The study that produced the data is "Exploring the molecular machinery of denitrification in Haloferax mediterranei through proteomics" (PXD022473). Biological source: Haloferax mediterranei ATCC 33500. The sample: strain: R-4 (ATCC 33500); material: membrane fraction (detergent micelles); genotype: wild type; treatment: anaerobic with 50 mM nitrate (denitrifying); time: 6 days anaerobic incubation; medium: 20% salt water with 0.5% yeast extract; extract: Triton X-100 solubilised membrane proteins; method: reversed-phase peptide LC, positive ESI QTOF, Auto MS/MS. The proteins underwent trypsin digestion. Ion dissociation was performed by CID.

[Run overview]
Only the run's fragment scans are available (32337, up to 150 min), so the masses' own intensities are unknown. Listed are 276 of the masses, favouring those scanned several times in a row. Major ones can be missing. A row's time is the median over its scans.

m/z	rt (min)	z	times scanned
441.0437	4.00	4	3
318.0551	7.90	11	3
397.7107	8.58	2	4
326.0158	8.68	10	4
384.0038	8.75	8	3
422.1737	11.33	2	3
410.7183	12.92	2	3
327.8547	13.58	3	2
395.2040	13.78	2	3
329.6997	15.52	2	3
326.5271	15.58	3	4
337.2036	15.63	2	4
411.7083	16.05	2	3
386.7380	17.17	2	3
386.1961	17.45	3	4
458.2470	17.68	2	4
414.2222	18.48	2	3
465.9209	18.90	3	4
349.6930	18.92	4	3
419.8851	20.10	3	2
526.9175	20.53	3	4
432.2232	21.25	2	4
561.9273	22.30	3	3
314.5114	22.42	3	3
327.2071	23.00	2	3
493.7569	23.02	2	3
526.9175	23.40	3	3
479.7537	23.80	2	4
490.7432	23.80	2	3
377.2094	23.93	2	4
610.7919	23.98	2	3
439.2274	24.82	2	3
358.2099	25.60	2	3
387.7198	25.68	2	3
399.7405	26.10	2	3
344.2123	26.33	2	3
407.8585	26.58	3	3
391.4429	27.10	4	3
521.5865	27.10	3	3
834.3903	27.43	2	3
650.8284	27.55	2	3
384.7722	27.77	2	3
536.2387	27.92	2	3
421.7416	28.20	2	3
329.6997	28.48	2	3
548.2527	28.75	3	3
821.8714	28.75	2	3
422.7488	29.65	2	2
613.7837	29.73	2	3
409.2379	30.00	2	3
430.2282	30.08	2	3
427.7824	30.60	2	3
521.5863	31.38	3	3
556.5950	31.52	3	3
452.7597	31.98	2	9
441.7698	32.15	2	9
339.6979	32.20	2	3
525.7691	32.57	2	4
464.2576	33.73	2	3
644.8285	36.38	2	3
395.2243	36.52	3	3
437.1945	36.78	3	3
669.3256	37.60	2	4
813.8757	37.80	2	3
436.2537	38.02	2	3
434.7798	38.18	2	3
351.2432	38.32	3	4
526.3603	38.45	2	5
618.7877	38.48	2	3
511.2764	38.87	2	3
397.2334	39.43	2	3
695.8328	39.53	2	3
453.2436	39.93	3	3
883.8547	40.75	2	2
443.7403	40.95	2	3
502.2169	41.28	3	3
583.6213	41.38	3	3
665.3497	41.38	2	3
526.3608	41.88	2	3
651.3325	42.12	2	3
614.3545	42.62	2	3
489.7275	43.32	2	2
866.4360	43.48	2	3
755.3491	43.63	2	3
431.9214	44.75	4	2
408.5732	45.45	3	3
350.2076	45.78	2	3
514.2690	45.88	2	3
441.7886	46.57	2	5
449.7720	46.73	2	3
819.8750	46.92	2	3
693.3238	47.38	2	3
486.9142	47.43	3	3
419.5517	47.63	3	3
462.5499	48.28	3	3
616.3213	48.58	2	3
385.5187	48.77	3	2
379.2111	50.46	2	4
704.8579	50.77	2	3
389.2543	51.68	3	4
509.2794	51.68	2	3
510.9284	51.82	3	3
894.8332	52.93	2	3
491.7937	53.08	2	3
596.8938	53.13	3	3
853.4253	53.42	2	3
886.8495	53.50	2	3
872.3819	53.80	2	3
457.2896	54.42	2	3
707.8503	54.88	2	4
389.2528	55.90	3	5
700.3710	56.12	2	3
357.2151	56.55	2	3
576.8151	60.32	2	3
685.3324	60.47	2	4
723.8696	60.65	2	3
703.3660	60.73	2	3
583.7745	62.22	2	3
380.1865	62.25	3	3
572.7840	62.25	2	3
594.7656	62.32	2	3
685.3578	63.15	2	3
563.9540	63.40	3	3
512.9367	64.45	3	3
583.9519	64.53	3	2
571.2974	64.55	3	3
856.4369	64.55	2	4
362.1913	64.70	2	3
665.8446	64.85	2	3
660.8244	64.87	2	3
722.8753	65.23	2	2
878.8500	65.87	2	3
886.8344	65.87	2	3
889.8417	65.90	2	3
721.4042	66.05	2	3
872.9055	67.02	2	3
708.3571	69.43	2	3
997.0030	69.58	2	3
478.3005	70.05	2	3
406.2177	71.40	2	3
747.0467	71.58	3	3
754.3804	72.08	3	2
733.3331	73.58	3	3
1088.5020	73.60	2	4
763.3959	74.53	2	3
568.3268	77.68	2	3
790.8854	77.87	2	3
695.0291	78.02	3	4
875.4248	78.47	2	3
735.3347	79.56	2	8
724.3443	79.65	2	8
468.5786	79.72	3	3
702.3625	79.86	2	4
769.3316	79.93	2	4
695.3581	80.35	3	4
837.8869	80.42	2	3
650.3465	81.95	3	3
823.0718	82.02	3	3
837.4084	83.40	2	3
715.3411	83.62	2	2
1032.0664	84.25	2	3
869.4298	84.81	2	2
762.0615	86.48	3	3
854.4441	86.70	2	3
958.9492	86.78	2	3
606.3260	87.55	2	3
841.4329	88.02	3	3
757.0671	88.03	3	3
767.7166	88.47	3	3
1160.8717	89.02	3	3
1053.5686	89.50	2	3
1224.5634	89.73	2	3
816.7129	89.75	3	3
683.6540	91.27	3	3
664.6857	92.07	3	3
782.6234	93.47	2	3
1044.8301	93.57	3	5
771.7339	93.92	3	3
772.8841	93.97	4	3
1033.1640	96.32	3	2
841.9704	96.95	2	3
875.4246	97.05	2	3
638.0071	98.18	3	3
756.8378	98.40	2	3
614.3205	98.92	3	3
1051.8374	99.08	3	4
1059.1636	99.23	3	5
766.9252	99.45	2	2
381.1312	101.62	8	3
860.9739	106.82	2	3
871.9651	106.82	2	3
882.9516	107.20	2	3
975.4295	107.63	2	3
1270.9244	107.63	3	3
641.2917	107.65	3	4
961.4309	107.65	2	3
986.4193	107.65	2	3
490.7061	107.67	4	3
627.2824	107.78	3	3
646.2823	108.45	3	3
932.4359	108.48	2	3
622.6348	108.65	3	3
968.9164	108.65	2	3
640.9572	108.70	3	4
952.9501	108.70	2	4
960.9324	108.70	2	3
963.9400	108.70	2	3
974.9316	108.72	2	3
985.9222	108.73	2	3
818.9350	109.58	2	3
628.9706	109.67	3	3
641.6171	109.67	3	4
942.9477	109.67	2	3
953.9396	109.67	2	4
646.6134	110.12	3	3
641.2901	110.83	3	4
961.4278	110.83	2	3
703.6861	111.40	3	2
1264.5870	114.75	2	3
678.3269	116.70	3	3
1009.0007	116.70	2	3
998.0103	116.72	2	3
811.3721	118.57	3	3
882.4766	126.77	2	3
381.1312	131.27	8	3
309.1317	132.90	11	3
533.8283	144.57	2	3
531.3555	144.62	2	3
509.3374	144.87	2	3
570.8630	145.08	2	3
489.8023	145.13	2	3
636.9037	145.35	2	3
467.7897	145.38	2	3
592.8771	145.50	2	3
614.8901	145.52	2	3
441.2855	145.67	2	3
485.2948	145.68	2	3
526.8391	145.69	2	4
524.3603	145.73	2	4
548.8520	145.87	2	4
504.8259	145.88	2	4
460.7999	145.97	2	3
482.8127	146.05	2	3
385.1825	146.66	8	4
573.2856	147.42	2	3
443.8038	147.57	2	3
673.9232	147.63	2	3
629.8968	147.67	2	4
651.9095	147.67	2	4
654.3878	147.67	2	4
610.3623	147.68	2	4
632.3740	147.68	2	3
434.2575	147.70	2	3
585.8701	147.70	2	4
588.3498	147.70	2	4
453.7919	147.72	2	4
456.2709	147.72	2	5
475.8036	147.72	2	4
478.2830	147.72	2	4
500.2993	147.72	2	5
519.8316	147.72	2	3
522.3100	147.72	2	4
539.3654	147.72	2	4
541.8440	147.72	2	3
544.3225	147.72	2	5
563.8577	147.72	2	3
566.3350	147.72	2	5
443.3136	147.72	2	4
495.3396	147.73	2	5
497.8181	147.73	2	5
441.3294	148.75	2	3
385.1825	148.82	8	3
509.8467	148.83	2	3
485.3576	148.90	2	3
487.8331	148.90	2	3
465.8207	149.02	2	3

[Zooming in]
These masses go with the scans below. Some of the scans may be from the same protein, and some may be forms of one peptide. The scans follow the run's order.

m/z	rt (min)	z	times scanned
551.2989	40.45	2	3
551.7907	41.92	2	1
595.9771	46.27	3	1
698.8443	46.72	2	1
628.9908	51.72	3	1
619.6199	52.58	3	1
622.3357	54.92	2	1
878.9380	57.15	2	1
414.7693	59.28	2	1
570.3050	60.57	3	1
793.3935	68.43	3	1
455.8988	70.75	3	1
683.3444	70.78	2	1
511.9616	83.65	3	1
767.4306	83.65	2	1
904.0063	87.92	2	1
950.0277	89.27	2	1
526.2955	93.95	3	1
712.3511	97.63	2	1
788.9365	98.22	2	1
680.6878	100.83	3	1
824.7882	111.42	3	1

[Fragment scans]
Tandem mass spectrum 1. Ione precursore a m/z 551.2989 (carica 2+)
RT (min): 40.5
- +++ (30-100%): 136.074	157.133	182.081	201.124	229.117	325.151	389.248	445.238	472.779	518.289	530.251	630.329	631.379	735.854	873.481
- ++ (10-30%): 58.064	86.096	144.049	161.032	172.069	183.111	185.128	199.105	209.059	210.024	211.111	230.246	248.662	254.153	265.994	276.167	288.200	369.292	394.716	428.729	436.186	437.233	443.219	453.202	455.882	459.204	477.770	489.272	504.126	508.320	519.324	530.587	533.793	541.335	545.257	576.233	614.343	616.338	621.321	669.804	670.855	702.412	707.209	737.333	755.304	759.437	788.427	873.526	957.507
Proposed peptide: EVNGALETIR
Estimated confidence: 0.99
Protein: ABC transporter substrate-binding protein (BM92_12990, M0IUF1)
Labelled peaks:
ion	m/z
y2	288.20
y3	389.25
y4	518.29
y5	631.38
y6	702.41
y7	759.44
y8	873.48
b2	229.12
y5-NH3	614.34
y8-NH3(2+)	428.73
y9-H2O(2+)	477.77
b2-H2O	211.11
b3-H2O	325.15
b5-H2O	453.20
a2	201.12
imm. L/I	86.10

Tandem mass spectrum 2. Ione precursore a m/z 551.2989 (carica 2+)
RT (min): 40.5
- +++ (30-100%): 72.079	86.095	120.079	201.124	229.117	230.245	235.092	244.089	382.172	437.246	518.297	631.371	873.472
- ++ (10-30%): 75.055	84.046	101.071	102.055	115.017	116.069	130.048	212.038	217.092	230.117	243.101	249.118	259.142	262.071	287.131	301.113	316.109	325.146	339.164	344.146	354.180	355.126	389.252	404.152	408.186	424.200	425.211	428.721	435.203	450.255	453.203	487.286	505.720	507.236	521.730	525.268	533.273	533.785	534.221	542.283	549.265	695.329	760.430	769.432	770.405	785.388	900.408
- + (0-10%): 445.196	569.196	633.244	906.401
Same precursor as scan 1 and at about the same time. Recurring here: scan 1's b2, y3, y4, y5 and y8.
Proposed peptide: EVNGALETIR
Estimated confidence: 0.90
Protein: ABC transporter substrate-binding protein (BM92_12990, M0IUF1)
Labelled peaks:
ion	m/z
y3	389.25
y4	518.30
y5	631.37
y8	873.47
y8(2+)	437.25
b2	229.12
b3-H2O	325.15
b4-H2O	382.17
b5-H2O	453.20
b7-H2O	695.33
a1	102.06
a2	201.12
precursor-H2O(2+)	542.28
imm. V	72.08
imm. E-H2O	84.05
imm. L/I	86.10

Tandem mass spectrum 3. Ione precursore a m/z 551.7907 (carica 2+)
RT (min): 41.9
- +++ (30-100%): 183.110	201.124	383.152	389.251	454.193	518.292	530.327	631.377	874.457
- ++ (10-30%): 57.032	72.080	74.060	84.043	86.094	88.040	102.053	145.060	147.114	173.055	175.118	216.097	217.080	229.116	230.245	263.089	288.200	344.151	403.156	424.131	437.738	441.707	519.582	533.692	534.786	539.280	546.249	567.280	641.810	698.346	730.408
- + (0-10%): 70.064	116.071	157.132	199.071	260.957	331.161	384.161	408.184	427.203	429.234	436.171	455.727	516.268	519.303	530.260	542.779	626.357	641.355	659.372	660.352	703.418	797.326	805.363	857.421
Compared with scan 1, the neutral mass is about 0.98 Da heavier. Shared peaks include scan 1's b2, y2, y3, y4 and y5. Shifted by that mass: that scan's y8 to 874.46.
Proposed peptide: EVN(deam)GALETIR
Estimated confidence: 0.98
Protein: ABC transporter substrate-binding protein (BM92_12990, M0IUF1)
Labelled peaks:
ion	m/z
y1	175.12
y2	288.20
y3	389.25
y4	518.29
y5	631.38
y8	874.46
y8(2+)	437.74
b2	229.12
b3	344.15
y8-NH3	857.42
b4-H2O	383.15
b5-H2O	454.19
b6-H2O	567.28
a1	102.05
a2	201.12
precursor-H2O(2+)	542.78
internal-N(deam)G-CO	145.06
internal-N(deam)G	173.06
imm. V	72.08
imm. T	74.06
imm. E-H2O	84.04
imm. L/I	86.09

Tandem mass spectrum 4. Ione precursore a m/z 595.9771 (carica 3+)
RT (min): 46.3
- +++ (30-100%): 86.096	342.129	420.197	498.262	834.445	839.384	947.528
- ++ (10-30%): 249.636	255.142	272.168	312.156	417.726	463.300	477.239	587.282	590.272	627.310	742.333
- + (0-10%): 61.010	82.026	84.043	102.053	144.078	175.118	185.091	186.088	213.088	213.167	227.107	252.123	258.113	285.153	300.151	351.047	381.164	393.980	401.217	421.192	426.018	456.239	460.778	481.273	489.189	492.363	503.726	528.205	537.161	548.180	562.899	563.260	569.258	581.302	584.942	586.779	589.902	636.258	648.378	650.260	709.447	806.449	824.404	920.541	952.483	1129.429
Proposed peptide: IIVHGGAGEIPDEPEPR
Estimated confidence: 0.99
Protein: Plant-type L-asparaginase (HFX_2614, I3R7T2)
Labelled peaks:
ion	m/z
y1	175.12
y2	272.17
y3	401.22
y4	498.26
y4(2+)	249.64
y5	627.31
y6	742.33
y7	839.38
y7(2+)	420.20
b4	463.30
b7	648.38
b9	834.45
b9(2+)	417.73
b10	947.53
y2-NH3	255.14
a9	806.45
internal-PD-CO	185.09
internal-GGA	186.09
internal-PD	213.09
internal-PDE	342.13
imm. E-H2O	84.04
imm. L/I	86.10

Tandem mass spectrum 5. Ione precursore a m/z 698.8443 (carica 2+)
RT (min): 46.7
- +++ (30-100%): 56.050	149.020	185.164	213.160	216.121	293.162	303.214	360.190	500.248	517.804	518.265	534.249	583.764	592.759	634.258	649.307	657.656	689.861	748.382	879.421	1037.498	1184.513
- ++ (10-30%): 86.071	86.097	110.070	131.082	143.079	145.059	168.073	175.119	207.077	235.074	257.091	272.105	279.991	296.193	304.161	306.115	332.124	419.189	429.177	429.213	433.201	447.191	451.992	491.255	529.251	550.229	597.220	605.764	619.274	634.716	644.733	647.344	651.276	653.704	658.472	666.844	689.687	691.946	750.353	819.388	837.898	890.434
Proposed peptide: VIM(ox)SAMTITEER
Estimated confidence: 0.99
Protein: ABC transporter substrate-binding protein (BM92_12990, M0IUF1)
Labelled peaks:
ion	m/z
y1	175.12
y2	304.16
y3	433.20
y4	534.25
y5	647.34
y6	748.38
y7	879.42
y9	1037.50
y10	1184.51
y10(2+)	592.76
b2	213.16
b3	360.19
b5	518.27
b6	649.31
b7	750.35
y10-H2O(2+)	583.76
b4-H2O	429.21
b5-H2O	500.25
a2	185.16
precursor-CH4SO(2+)	666.84
internal-M(ox)S	235.07
imm. L/I	86.10

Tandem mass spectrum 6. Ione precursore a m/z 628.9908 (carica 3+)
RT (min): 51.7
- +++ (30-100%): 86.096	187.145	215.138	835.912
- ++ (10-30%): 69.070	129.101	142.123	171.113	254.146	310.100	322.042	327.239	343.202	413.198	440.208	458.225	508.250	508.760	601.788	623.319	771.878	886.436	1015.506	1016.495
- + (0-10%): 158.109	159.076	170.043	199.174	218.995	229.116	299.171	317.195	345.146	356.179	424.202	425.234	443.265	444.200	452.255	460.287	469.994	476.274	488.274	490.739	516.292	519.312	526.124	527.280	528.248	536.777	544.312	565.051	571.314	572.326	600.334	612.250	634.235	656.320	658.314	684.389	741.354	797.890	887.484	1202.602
Proposed peptide: ITGADIIGEPDDVENAKK
Estimated confidence: 0.90
Protein: Oxidoreductase (yccK, I3R365)
Labelled peaks:
ion	m/z
y4	460.29
y9	1015.51
y9(2+)	508.25
y14(2+)	771.88
y16(2+)	835.91
y17(2+)	886.44
b2	215.14
b4	343.20
b5	458.23
b6	571.31
b7	684.39
y1-H2O	129.10
y4-NH3	443.27
b3-H2O	254.15
b5-H2O	440.21
a2	187.15
precursor-NH3(3+)	623.32
internal-TG	159.08
internal-IG	171.11
internal-DI	229.12
imm. L/I	86.10

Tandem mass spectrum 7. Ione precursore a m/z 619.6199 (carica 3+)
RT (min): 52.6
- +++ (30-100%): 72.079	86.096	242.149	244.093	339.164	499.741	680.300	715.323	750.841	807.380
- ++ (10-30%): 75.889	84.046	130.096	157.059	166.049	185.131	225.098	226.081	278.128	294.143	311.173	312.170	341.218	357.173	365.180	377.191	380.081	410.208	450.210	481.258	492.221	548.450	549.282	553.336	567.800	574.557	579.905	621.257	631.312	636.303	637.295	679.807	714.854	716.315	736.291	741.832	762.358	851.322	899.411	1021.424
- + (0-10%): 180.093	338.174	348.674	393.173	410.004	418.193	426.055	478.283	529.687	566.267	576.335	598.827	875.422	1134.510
Proposed peptide: ENIAASHIGLDDEDMAR
Estimated confidence: 0.99
Protein: Oxidoreductase (yccK, I3R365)
Labelled peaks:
ion	m/z
y3	377.19
y4	492.22
y5	621.26
y6	736.29
y7	851.32
y9	1021.42
y10	1134.51
y12(2+)	679.81
y13(2+)	715.32
y14(2+)	750.84
y15(2+)	807.38
b2	244.09
b3	357.17
y14-H2O(2+)	741.83
b2-H2O	226.08
b3-H2O	339.16
b4-H2O	410.21
b9-H2O	875.42
internal-SH	225.10
imm. E-H2O	84.05
imm. L/I	86.10

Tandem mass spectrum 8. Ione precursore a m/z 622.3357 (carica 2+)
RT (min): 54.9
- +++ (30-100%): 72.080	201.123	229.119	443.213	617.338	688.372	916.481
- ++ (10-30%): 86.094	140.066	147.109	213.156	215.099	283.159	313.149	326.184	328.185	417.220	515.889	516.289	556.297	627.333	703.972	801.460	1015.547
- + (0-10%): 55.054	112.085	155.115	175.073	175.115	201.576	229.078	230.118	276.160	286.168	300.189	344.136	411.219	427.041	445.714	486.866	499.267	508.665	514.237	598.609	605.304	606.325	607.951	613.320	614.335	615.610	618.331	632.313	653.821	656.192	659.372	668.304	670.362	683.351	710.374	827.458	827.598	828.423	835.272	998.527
Proposed peptide: DIVDIATVQNR
Estimated confidence: 0.99
Protein: Oxidoreductase (yccK, I3R365)
Labelled peaks:
ion	m/z
y3	417.22
y4	516.29
y5	617.34
y6	688.37
y7	801.46
y8	916.48
y9	1015.55
b2	229.12
b3	328.19
b4	443.21
b5	556.30
b6	627.33
b8	827.46
y4-NH3	499.27
y6-H2O	670.36
y9-NH3	998.53
b7-H2O	710.37
a2	201.12
a3	300.19
imm. V	72.08
imm. L/I	86.09

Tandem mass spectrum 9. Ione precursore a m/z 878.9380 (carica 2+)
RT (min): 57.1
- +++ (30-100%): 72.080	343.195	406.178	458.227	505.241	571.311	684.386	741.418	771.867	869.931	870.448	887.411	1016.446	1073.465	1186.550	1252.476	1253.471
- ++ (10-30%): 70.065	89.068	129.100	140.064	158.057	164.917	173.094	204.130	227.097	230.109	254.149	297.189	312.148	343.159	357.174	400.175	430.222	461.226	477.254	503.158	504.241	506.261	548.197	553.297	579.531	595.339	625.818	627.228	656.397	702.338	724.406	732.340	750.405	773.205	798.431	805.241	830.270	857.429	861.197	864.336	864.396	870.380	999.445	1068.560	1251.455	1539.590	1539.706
Compared with scan 6, this peptide measures about 128.09 Da lighter. Shared peaks include scan 6's b4, b5, b6 and b7. Moved by the same mass, divided by the ion's charge: that scan's y9 to 887.41 (y8 here), y16(2+) to 771.87 (y15(2+) here).
Proposed peptide: ITGADIIGEPDDVENAK
Estimated confidence: 0.99
Protein: Oxidoreductase (yccK, I3R365)
Labelled peaks:
ion	m/z
y4	461.23
y8	887.41
y9	1016.45
y10	1073.47
y11	1186.55
y15(2+)	771.87
b4	343.20
b5	458.23
b6	571.31
b7	684.39
b8	741.42
b9	870.45
b15	1539.71
y1-H2O	129.10
y8-NH3	870.38
b3-H2O	254.15
b6-H2O	553.30
a7	656.40
precursor-H2O(2+)	869.93
internal-VEN	343.16
internal-GADI	357.17
imm. P	70.07
imm. V	72.08

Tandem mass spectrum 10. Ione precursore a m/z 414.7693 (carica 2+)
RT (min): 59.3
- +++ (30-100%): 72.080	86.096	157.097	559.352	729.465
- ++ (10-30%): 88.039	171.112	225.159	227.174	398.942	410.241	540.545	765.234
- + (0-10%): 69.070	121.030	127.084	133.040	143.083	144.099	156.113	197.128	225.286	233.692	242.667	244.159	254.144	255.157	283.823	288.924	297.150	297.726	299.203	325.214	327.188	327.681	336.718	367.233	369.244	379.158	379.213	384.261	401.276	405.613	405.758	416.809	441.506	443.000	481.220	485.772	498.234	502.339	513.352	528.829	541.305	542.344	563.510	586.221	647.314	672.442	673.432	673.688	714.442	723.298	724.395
Proposed peptide: VGIGTILR
Estimated confidence: 0.90
Protein: MFS transporter (HFX_1246, I3R3Z9)
Labelled peaks:
ion	m/z
y4	502.34
y5	559.35
y6	672.44
y6(2+)	336.72
y7	729.47
b2	157.10
y3-NH3	384.26
y4-H2O(2+)	242.67
b5-H2O	410.24
precursor-H2O(2+)	405.76
internal-GI	171.11
internal-IL	227.17
imm. V	72.08
imm. L/I	86.10

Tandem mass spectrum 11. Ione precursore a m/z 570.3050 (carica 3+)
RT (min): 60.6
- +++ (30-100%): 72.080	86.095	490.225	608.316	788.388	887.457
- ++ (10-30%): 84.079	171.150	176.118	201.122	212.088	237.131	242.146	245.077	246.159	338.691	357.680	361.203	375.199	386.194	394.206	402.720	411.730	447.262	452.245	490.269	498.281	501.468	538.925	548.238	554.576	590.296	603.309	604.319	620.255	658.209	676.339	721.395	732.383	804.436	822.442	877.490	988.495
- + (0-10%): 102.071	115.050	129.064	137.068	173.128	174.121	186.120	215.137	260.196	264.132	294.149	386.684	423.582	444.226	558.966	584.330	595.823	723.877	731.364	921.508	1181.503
Proposed peptide: HVGLSNITVGQLDEAR
Estimated confidence: 0.99
Protein: Oxidoreductase (yccK, I3R365)
Labelled peaks:
ion	m/z
y2	246.16
y3	375.20
y4	490.23
y5	603.31
y6	731.36
y7	788.39
y8	887.46
y8(2+)	444.23
y9	988.50
b2	237.13
b6	608.32
b7	721.40
b7(2+)	361.20
b8	822.44
b8(2+)	411.73
b9	921.51
b14(2+)	732.38
y6-NH3(2+)	357.68
b6-H2O	590.30
b8-H2O	804.44
b8-H2O(2+)	402.72
b14-NH3(2+)	723.88
internal-LS-CO	173.13
internal-LS	201.12
internal-IT	215.14
internal-DE	245.08
imm. V	72.08
imm. L/I	86.10

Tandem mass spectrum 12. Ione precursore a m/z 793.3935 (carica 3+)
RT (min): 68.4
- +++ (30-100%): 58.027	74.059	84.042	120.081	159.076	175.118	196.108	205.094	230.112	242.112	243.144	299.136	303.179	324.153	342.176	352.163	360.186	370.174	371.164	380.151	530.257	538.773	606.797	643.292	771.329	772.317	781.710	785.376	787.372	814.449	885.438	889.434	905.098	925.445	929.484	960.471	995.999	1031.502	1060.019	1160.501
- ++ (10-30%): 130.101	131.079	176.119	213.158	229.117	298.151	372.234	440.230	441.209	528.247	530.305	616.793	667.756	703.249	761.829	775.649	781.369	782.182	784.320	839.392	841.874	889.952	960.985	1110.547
Proposed peptide: GTTGAAAADSLKEEFDGNLNIQR
Estimated confidence: 0.99
Protein: ABC transporter substrate-binding protein (BM92_12990, M0IUF1)
Labelled peaks:
ion	m/z
y1	175.12
y2	303.18
y4	530.31
y7	814.45
y8	929.48
y9(2+)	538.77
y15(2+)	889.43
y17(2+)	960.47
y18(2+)	996.00
y19(2+)	1031.50
y20(2+)	1060.02
y21(2+)	1110.55
b2	159.08
b7	530.26
b3-H2O	242.11
b4-H2O	299.14
b5-H2O	370.17
b6-H2O	441.21
b14-NH3(2+)	643.29
precursor-H2O(3+)	787.37
internal-TGA	230.11
internal-NLN	342.18
imm. T	74.06
imm. F	120.08

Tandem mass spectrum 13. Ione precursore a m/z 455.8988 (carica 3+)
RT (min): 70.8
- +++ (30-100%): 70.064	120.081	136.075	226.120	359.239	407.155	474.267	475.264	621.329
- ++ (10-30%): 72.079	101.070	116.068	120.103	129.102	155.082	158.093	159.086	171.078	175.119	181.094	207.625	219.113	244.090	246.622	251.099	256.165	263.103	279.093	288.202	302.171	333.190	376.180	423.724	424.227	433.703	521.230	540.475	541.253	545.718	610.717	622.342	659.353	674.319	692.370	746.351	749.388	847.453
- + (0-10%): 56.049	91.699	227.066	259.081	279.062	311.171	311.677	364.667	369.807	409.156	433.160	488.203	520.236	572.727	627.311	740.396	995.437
Proposed peptide: YDQIPGAFDALR
Estimated confidence: 0.99
Protein: ABC transporter substrate-binding protein (BM92_12990, M0IUF1)
Labelled peaks:
ion	m/z
y1	175.12
y2	288.20
y3	359.24
y4	474.27
y5	621.33
y5(2+)	311.17
y6	692.37
y7	749.39
y8(2+)	423.72
b2	279.09
b3	407.16
b4	520.24
b6	674.32
y1-NH3	158.09
y5-H2O(2+)	302.17
a2	251.10
internal-PG	155.08
internal-AF	219.11
internal-PGA	226.12
internal-DQ	244.09
internal-FD	263.10
imm. P	70.06
imm. Q	101.07
imm. F	120.08
imm. Y	136.08

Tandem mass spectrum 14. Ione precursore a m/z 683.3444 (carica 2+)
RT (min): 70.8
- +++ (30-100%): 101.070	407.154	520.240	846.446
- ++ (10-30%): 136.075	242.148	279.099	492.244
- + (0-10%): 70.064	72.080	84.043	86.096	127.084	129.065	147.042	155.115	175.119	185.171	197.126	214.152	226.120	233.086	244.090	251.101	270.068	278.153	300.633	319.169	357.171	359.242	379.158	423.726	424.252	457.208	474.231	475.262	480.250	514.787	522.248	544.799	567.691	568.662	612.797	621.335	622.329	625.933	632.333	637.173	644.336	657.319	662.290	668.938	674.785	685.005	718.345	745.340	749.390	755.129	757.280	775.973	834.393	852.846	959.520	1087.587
The same neutral mass as scan 13, at another charge and at about the same time. The peaks in common include scan 13's b2, b3, b4, y1, y3, y5, y7 and y8(2+).
Proposed peptide: YDQIPGAFDALR
Estimated confidence: 0.99
Protein: ABC transporter substrate-binding protein (BM92_12990, M0IUF1)
Labelled peaks:
ion	m/z
y1	175.12
y3	359.24
y5	621.34
y7	749.39
y8	846.45
y8(2+)	423.73
y9	959.52
y10	1087.59
b2	279.10
b3	407.15
b4	520.24
b7	745.34
a2	251.10
a3	379.16
a4	492.24
internal-GA	129.07
internal-QI-CO	214.15
internal-PGA	226.12
internal-QI	242.15
internal-DQ	244.09
imm. P	70.06
imm. L/I	86.10
imm. Q	101.07
imm. Y	136.08

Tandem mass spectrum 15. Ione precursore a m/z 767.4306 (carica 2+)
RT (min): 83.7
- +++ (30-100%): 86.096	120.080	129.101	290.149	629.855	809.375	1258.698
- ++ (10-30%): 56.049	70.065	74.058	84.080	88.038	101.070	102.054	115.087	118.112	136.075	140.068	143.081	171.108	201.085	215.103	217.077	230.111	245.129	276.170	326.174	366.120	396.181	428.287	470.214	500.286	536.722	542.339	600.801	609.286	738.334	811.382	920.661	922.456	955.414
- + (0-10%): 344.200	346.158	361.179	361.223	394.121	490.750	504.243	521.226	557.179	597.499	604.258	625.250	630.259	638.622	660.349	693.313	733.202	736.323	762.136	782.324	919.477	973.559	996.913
Proposed peptide: FKPTSFDGIIPALK
Estimated confidence: 0.60
Protein: ABC transporter substrate-binding protein (BM92_12990, M0IUF1), if the peptide is right
Labelled peaks:
ion	m/z
y4	428.29
y12	1258.70
y12(2+)	629.86
b2	276.17
y1-H2O	129.10
imm. P	70.07
imm. K-NH3	84.08
imm. L/I	86.10
imm. D	88.04
imm. F	120.08
Apparently also in the isolation window: AAFVDYDYSDTQIAETFEGR [z=3] - b2 143.08, b3 290.15, b5 504.24, y7 809.38, y8 922.46

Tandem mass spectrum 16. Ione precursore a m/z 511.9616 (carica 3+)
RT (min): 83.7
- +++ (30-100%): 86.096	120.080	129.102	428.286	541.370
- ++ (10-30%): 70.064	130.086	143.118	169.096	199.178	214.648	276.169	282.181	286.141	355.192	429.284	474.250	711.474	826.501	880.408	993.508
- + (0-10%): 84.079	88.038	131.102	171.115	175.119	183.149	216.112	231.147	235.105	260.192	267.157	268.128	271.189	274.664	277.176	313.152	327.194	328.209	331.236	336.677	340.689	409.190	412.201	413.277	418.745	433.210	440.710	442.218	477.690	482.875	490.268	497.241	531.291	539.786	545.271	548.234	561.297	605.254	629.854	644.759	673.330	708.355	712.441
Proposed peptide: FKPTSFDGIIPALK
Estimated confidence: 0.99
Protein: ABC transporter substrate-binding protein (BM92_12990, M0IUF1)
Labelled peaks:
ion	m/z
y3	331.24
y4	428.29
y4(2+)	214.65
y5	541.37
y5(2+)	271.19
y7	711.47
y8	826.50
y12(2+)	629.85
b2	276.17
b5	561.30
b7(2+)	412.20
b8	880.41
b8(2+)	440.71
b9	993.51
y1-H2O	129.10
y1-NH3	130.09
internal-PA	169.10
internal-SF	235.11
internal-PTS-H2O	268.13
internal-IPA	282.18
internal-PTS	286.14
internal-PTSF	433.21
internal-PTSFD	548.23
internal-PTSFDG	605.25
imm. P	70.06
imm. L/I	86.10
imm. D	88.04
imm. F	120.08

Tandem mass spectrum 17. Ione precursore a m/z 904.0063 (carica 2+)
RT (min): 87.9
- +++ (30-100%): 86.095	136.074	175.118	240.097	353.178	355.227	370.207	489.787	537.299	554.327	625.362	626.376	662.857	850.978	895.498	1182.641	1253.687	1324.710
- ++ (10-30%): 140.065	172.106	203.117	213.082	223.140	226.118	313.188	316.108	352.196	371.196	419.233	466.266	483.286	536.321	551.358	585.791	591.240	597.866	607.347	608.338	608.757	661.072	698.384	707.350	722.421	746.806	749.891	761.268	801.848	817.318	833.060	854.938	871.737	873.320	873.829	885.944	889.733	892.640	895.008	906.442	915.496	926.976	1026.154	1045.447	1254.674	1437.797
Proposed peptide: QAGLIAAPGLVALDNVER
Estimated confidence: 0.90
Protein: Threonine aldolase (gly1, I3R179)
Labelled peaks:
ion	m/z
y1	175.12
y8	915.50
y11	1182.64
y12	1253.69
y13	1324.71
y13(2+)	662.86
y14	1437.80
b4	370.21
b5	483.29
b6	554.33
b7	625.36
b8	722.42
b3-NH3	240.10
b4-H2O	352.20
b4-NH3	353.18
b5-NH3	466.27
b6-H2O	536.32
b6-NH3	537.30
b7-H2O	607.35
b7-NH3	608.34
a2	172.11
precursor-H2O(2+)	895.01
precursor-NH3(2+)	895.50
internal-APG	226.12
imm. L/I	86.10

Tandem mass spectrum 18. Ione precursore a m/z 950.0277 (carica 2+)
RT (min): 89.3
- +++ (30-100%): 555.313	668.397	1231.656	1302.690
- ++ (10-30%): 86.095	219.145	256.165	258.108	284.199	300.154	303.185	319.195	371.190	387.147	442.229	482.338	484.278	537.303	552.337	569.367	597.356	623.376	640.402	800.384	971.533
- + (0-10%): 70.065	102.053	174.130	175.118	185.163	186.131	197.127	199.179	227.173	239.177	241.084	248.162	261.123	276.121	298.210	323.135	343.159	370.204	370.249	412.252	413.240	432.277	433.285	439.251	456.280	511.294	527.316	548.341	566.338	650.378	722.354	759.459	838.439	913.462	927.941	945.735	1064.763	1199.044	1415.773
Proposed peptide: LIGEALAPYPDDLVIATK
Estimated confidence: 0.99
Protein: Oxidoreductase (yccK, I3R365)
Labelled peaks:
ion	m/z
y2	248.16
y3	319.20
y4	432.28
y7	759.46
y9	971.53
y11	1231.66
y12	1302.69
y13	1415.77
b2	227.17
b3	284.20
b4	413.24
b5	484.28
b6	597.36
b7	668.40
b7-H2O	650.38
a2	199.18
a5	456.28
a6	569.37
a7	640.40
internal-ALA	256.17
internal-GEA	258.11
internal-PY	261.12
internal-IGE	300.15
internal-IGEA	371.19
imm. P	70.07
imm. L/I	86.10

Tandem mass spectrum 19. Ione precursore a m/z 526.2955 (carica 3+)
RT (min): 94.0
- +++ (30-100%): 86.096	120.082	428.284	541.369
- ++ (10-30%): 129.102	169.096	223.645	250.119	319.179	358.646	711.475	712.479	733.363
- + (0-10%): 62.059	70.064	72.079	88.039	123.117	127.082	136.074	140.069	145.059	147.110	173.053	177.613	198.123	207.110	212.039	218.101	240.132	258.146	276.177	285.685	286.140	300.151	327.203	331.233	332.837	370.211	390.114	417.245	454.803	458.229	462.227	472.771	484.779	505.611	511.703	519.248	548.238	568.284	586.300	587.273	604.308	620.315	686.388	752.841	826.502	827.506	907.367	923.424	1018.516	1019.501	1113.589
Compared with scan 16, the neutral mass is about 43.00 Da heavier. The peaks in common include that scan's y3, y4, y5, y7 and y8. Moved by the same mass: scan 16's b2 to 319.18, b5 to 604.31, b8 to 923.42.
Proposed peptide: FK(carb)PTSFDGIIPALK
Estimated confidence: 0.70
Alternative assignments: (carb)-FKPTSFDGIIPALK (prob. 0.20)
These differ only in where the modification sits.
Protein: ABC transporter substrate-binding protein (BM92_12990, M0IUF1)
Labelled peaks (first sequence):
ion	m/z
y3	331.23
y4	428.28
y5	541.37
y7	711.48
y8	826.50
b2	319.18
b5	604.31
b8	923.42
y1-H2O	129.10
b5-H2O	586.30
b6-H2O	733.36
internal-PA	169.10
internal-PTS	286.14
internal-PTSFD	548.24
imm. P	70.06
imm. L/I	86.10
imm. D	88.04
imm. F	120.08
y8 iso1	827.51

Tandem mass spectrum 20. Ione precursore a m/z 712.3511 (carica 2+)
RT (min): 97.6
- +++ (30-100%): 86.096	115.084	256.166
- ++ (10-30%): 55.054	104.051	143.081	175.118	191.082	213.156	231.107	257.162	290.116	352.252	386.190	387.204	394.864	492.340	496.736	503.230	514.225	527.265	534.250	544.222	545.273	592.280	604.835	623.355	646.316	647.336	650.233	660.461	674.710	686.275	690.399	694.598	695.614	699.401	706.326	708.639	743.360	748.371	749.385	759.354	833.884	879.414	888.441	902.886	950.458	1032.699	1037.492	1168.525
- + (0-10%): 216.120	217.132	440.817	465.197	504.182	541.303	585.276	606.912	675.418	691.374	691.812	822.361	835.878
Relative to scan 5, the neutral mass is about 27.01 Da heavier. Shared peaks include scan 5's y1, y4, y5, y6, y7 and y9. Moved by the same mass: that scan's b3 to 387.20, b5 to 545.27.
Proposed peptide: (carb)-VIMSAMTITEER
Estimated confidence: 0.90
Protein: ABC transporter substrate-binding protein (BM92_12990, M0IUF1)
Labelled peaks:
ion	m/z
y1	175.12
y4	534.25
y5	647.34
y6	748.37
y7	879.41
y8	950.46
y9	1037.49
y10	1168.53
b1	143.08
b2	256.17
b3	387.20
b5	545.27
b5-H2O	527.27
b7-H2O	759.35
internal-MSA	290.12
imm. L/I	86.10
imm. M	104.05

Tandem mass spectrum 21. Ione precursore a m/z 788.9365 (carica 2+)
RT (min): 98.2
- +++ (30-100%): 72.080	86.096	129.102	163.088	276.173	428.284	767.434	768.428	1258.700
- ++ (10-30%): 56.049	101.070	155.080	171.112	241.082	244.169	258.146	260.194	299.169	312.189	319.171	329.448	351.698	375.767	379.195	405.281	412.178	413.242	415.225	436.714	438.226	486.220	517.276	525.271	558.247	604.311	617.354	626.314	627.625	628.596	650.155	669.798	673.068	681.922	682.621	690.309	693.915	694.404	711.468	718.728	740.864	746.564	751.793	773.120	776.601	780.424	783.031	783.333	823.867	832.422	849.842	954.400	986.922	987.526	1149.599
Against scan 16, the neutral mass is about 43.00 Da heavier. The peaks in common include scan 16's y4 and y7. Moved by the same mass: scan 16's b2 to 319.17.
Proposed peptide: (carb)-FKPTSFDGIIPALK
Estimated confidence: 0.85
Protein: ABC transporter substrate-binding protein (BM92_12990, M0IUF1)
Labelled peaks:
ion	m/z
y2	260.19
y4	428.28
y7	711.47
y12	1258.70
y13(2+)	693.92
b2	319.17
b4	517.28
b5	604.31
b10	1149.60
y1-H2O	129.10
a1	163.09
precursor-NH3(2+)	780.42
imm. L/I	86.10

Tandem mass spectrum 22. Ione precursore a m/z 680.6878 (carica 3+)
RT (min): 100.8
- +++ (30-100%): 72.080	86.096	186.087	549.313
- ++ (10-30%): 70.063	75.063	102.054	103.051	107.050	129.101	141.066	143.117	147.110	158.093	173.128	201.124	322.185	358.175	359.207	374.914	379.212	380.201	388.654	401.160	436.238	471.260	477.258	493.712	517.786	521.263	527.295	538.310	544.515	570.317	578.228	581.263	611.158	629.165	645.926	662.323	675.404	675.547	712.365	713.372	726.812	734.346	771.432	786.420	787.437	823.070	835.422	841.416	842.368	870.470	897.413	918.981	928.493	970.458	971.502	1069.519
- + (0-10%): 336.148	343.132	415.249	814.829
Proposed peptide: NAPPYLTLTVEEYGIGFR
Estimated confidence: 0.99
Protein: ABC transporter substrate-binding protein (BM92_12990, M0IUF1)
Labelled peaks:
ion	m/z
y2	322.19
y3	379.21
y5	549.31
y6	712.37
y7	841.42
y8	970.46
y9	1069.52
b2	186.09
b8	870.47
b9	971.50
y16-H2O(2+)	918.98
a2	158.09
internal-PPY	358.18
internal-PPYL	471.26
imm. P	70.06
imm. V	72.08
imm. L/I	86.10
imm. E	102.05

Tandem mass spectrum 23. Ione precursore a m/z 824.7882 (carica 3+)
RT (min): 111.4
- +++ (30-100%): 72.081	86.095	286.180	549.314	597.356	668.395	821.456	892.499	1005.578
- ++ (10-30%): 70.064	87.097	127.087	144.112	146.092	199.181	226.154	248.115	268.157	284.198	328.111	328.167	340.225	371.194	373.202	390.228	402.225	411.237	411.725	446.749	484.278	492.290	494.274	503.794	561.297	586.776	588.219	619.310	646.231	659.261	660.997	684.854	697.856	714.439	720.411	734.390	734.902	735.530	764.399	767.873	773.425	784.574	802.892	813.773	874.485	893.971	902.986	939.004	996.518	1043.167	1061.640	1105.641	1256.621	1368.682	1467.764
Relative to scan 18, the neutral mass is about 573.30 Da heavier. The peaks in common include that scan's b3, b5, b6 and b7. Moved by the same mass: that scan's y2 to 821.46 (y7 here), y3 to 892.50 (y8 here), y4 to 1005.58 (y9 here).
Proposed peptide: LIGEALAPYPDDLVIATK(carb)GGFLR
Estimated confidence: 0.90
Protein: Oxidoreductase (yccK, I3R365)
Labelled peaks:
ion	m/z
y4	492.29
y5	549.31
y6	720.41
y7	821.46
y7(2+)	411.24
y8	892.50
y8(2+)	446.75
y9	1005.58
y16(2+)	902.99
b3	284.20
b5	484.28
b6	597.36
b7	668.40
b13	1368.68
b14	1467.76
y7-H2O(2+)	402.23
y8-H2O	874.49
y14-NH3(2+)	764.40
y16-H2O(2+)	893.97
a2	199.18
internal-PDD	328.11
imm. P	70.06
imm. V	72.08
imm. L/I	86.10
imm. L/I iso1	87.10

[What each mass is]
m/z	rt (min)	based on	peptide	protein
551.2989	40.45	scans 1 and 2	EVNGALETIR	ABC transporter substrate-binding protein (M0IUF1)
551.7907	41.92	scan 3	EVN(deam)GALETIR	ABC transporter substrate-binding protein (M0IUF1)
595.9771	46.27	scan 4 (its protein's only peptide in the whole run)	IIVHGGAGEIPDEPEPR	Plant-type L-asparaginase (I3R7T2) (rests on one peptide)
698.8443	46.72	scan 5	VIM(ox)SAMTITEER	ABC transporter substrate-binding protein (M0IUF1)
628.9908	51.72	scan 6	ITGADIIGEPDDVENAKK	yccK
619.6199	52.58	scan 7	ENIAASHIGLDDEDMAR	yccK
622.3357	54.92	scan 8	DIVDIATVQNR	yccK
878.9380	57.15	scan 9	ITGADIIGEPDDVENAK	yccK
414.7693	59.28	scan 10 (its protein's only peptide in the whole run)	VGIGTILR	MFS transporter (I3R3Z9) (rests on one peptide)
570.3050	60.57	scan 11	HVGLSNITVGQLDEAR	yccK
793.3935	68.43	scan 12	GTTGAAAADSLKEEFDGNLNIQR	ABC transporter substrate-binding protein (M0IUF1)
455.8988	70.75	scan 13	YDQIPGAFDALR	ABC transporter substrate-binding protein (M0IUF1)
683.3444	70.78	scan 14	YDQIPGAFDALR	ABC transporter substrate-binding protein (M0IUF1)
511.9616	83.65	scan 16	FKPTSFDGIIPALK	ABC transporter substrate-binding protein (M0IUF1)
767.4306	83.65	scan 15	FKPTSFDGIIPALK (uncertain)	ABC transporter substrate-binding protein (M0IUF1), if the peptide is right
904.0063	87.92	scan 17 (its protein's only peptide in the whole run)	QAGLIAAPGLVALDNVER	gly1 (rests on one peptide)
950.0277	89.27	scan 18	LIGEALAPYPDDLVIATK	yccK
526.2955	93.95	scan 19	FK(carb)PTSFDGIIPALK (site uncertain)	ABC transporter substrate-binding protein (M0IUF1)
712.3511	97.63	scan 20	(carb)-VIMSAMTITEER	ABC transporter substrate-binding protein (M0IUF1)
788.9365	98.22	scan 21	(carb)-FKPTSFDGIIPALK	ABC transporter substrate-binding protein (M0IUF1)
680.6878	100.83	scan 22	NAPPYLTLTVEEYGIGFR	ABC transporter substrate-binding protein (M0IUF1)
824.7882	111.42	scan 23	LIGEALAPYPDDLVIATK(carb)GGFLR	yccK

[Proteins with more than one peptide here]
- Scans 1, 2, 3, 5, 12, 13, 14, 16, 19, 20, 21 and 22: 6 peptides of ABC transporter substrate-binding protein (BM92_12990, M0IUF1). These scans cover residues 71-84, 90-101, 142-176, 215-232 and 241-250 of its 265 residues. Scan 15 may belong here too.
- Scans 6, 7, 8, 9, 11, 18 and 23: 7 peptides of Oxidoreductase (yccK, I3R365). These scans cover residues 28-45, 72-94, 159-185 and 265-281 of its 284 residues.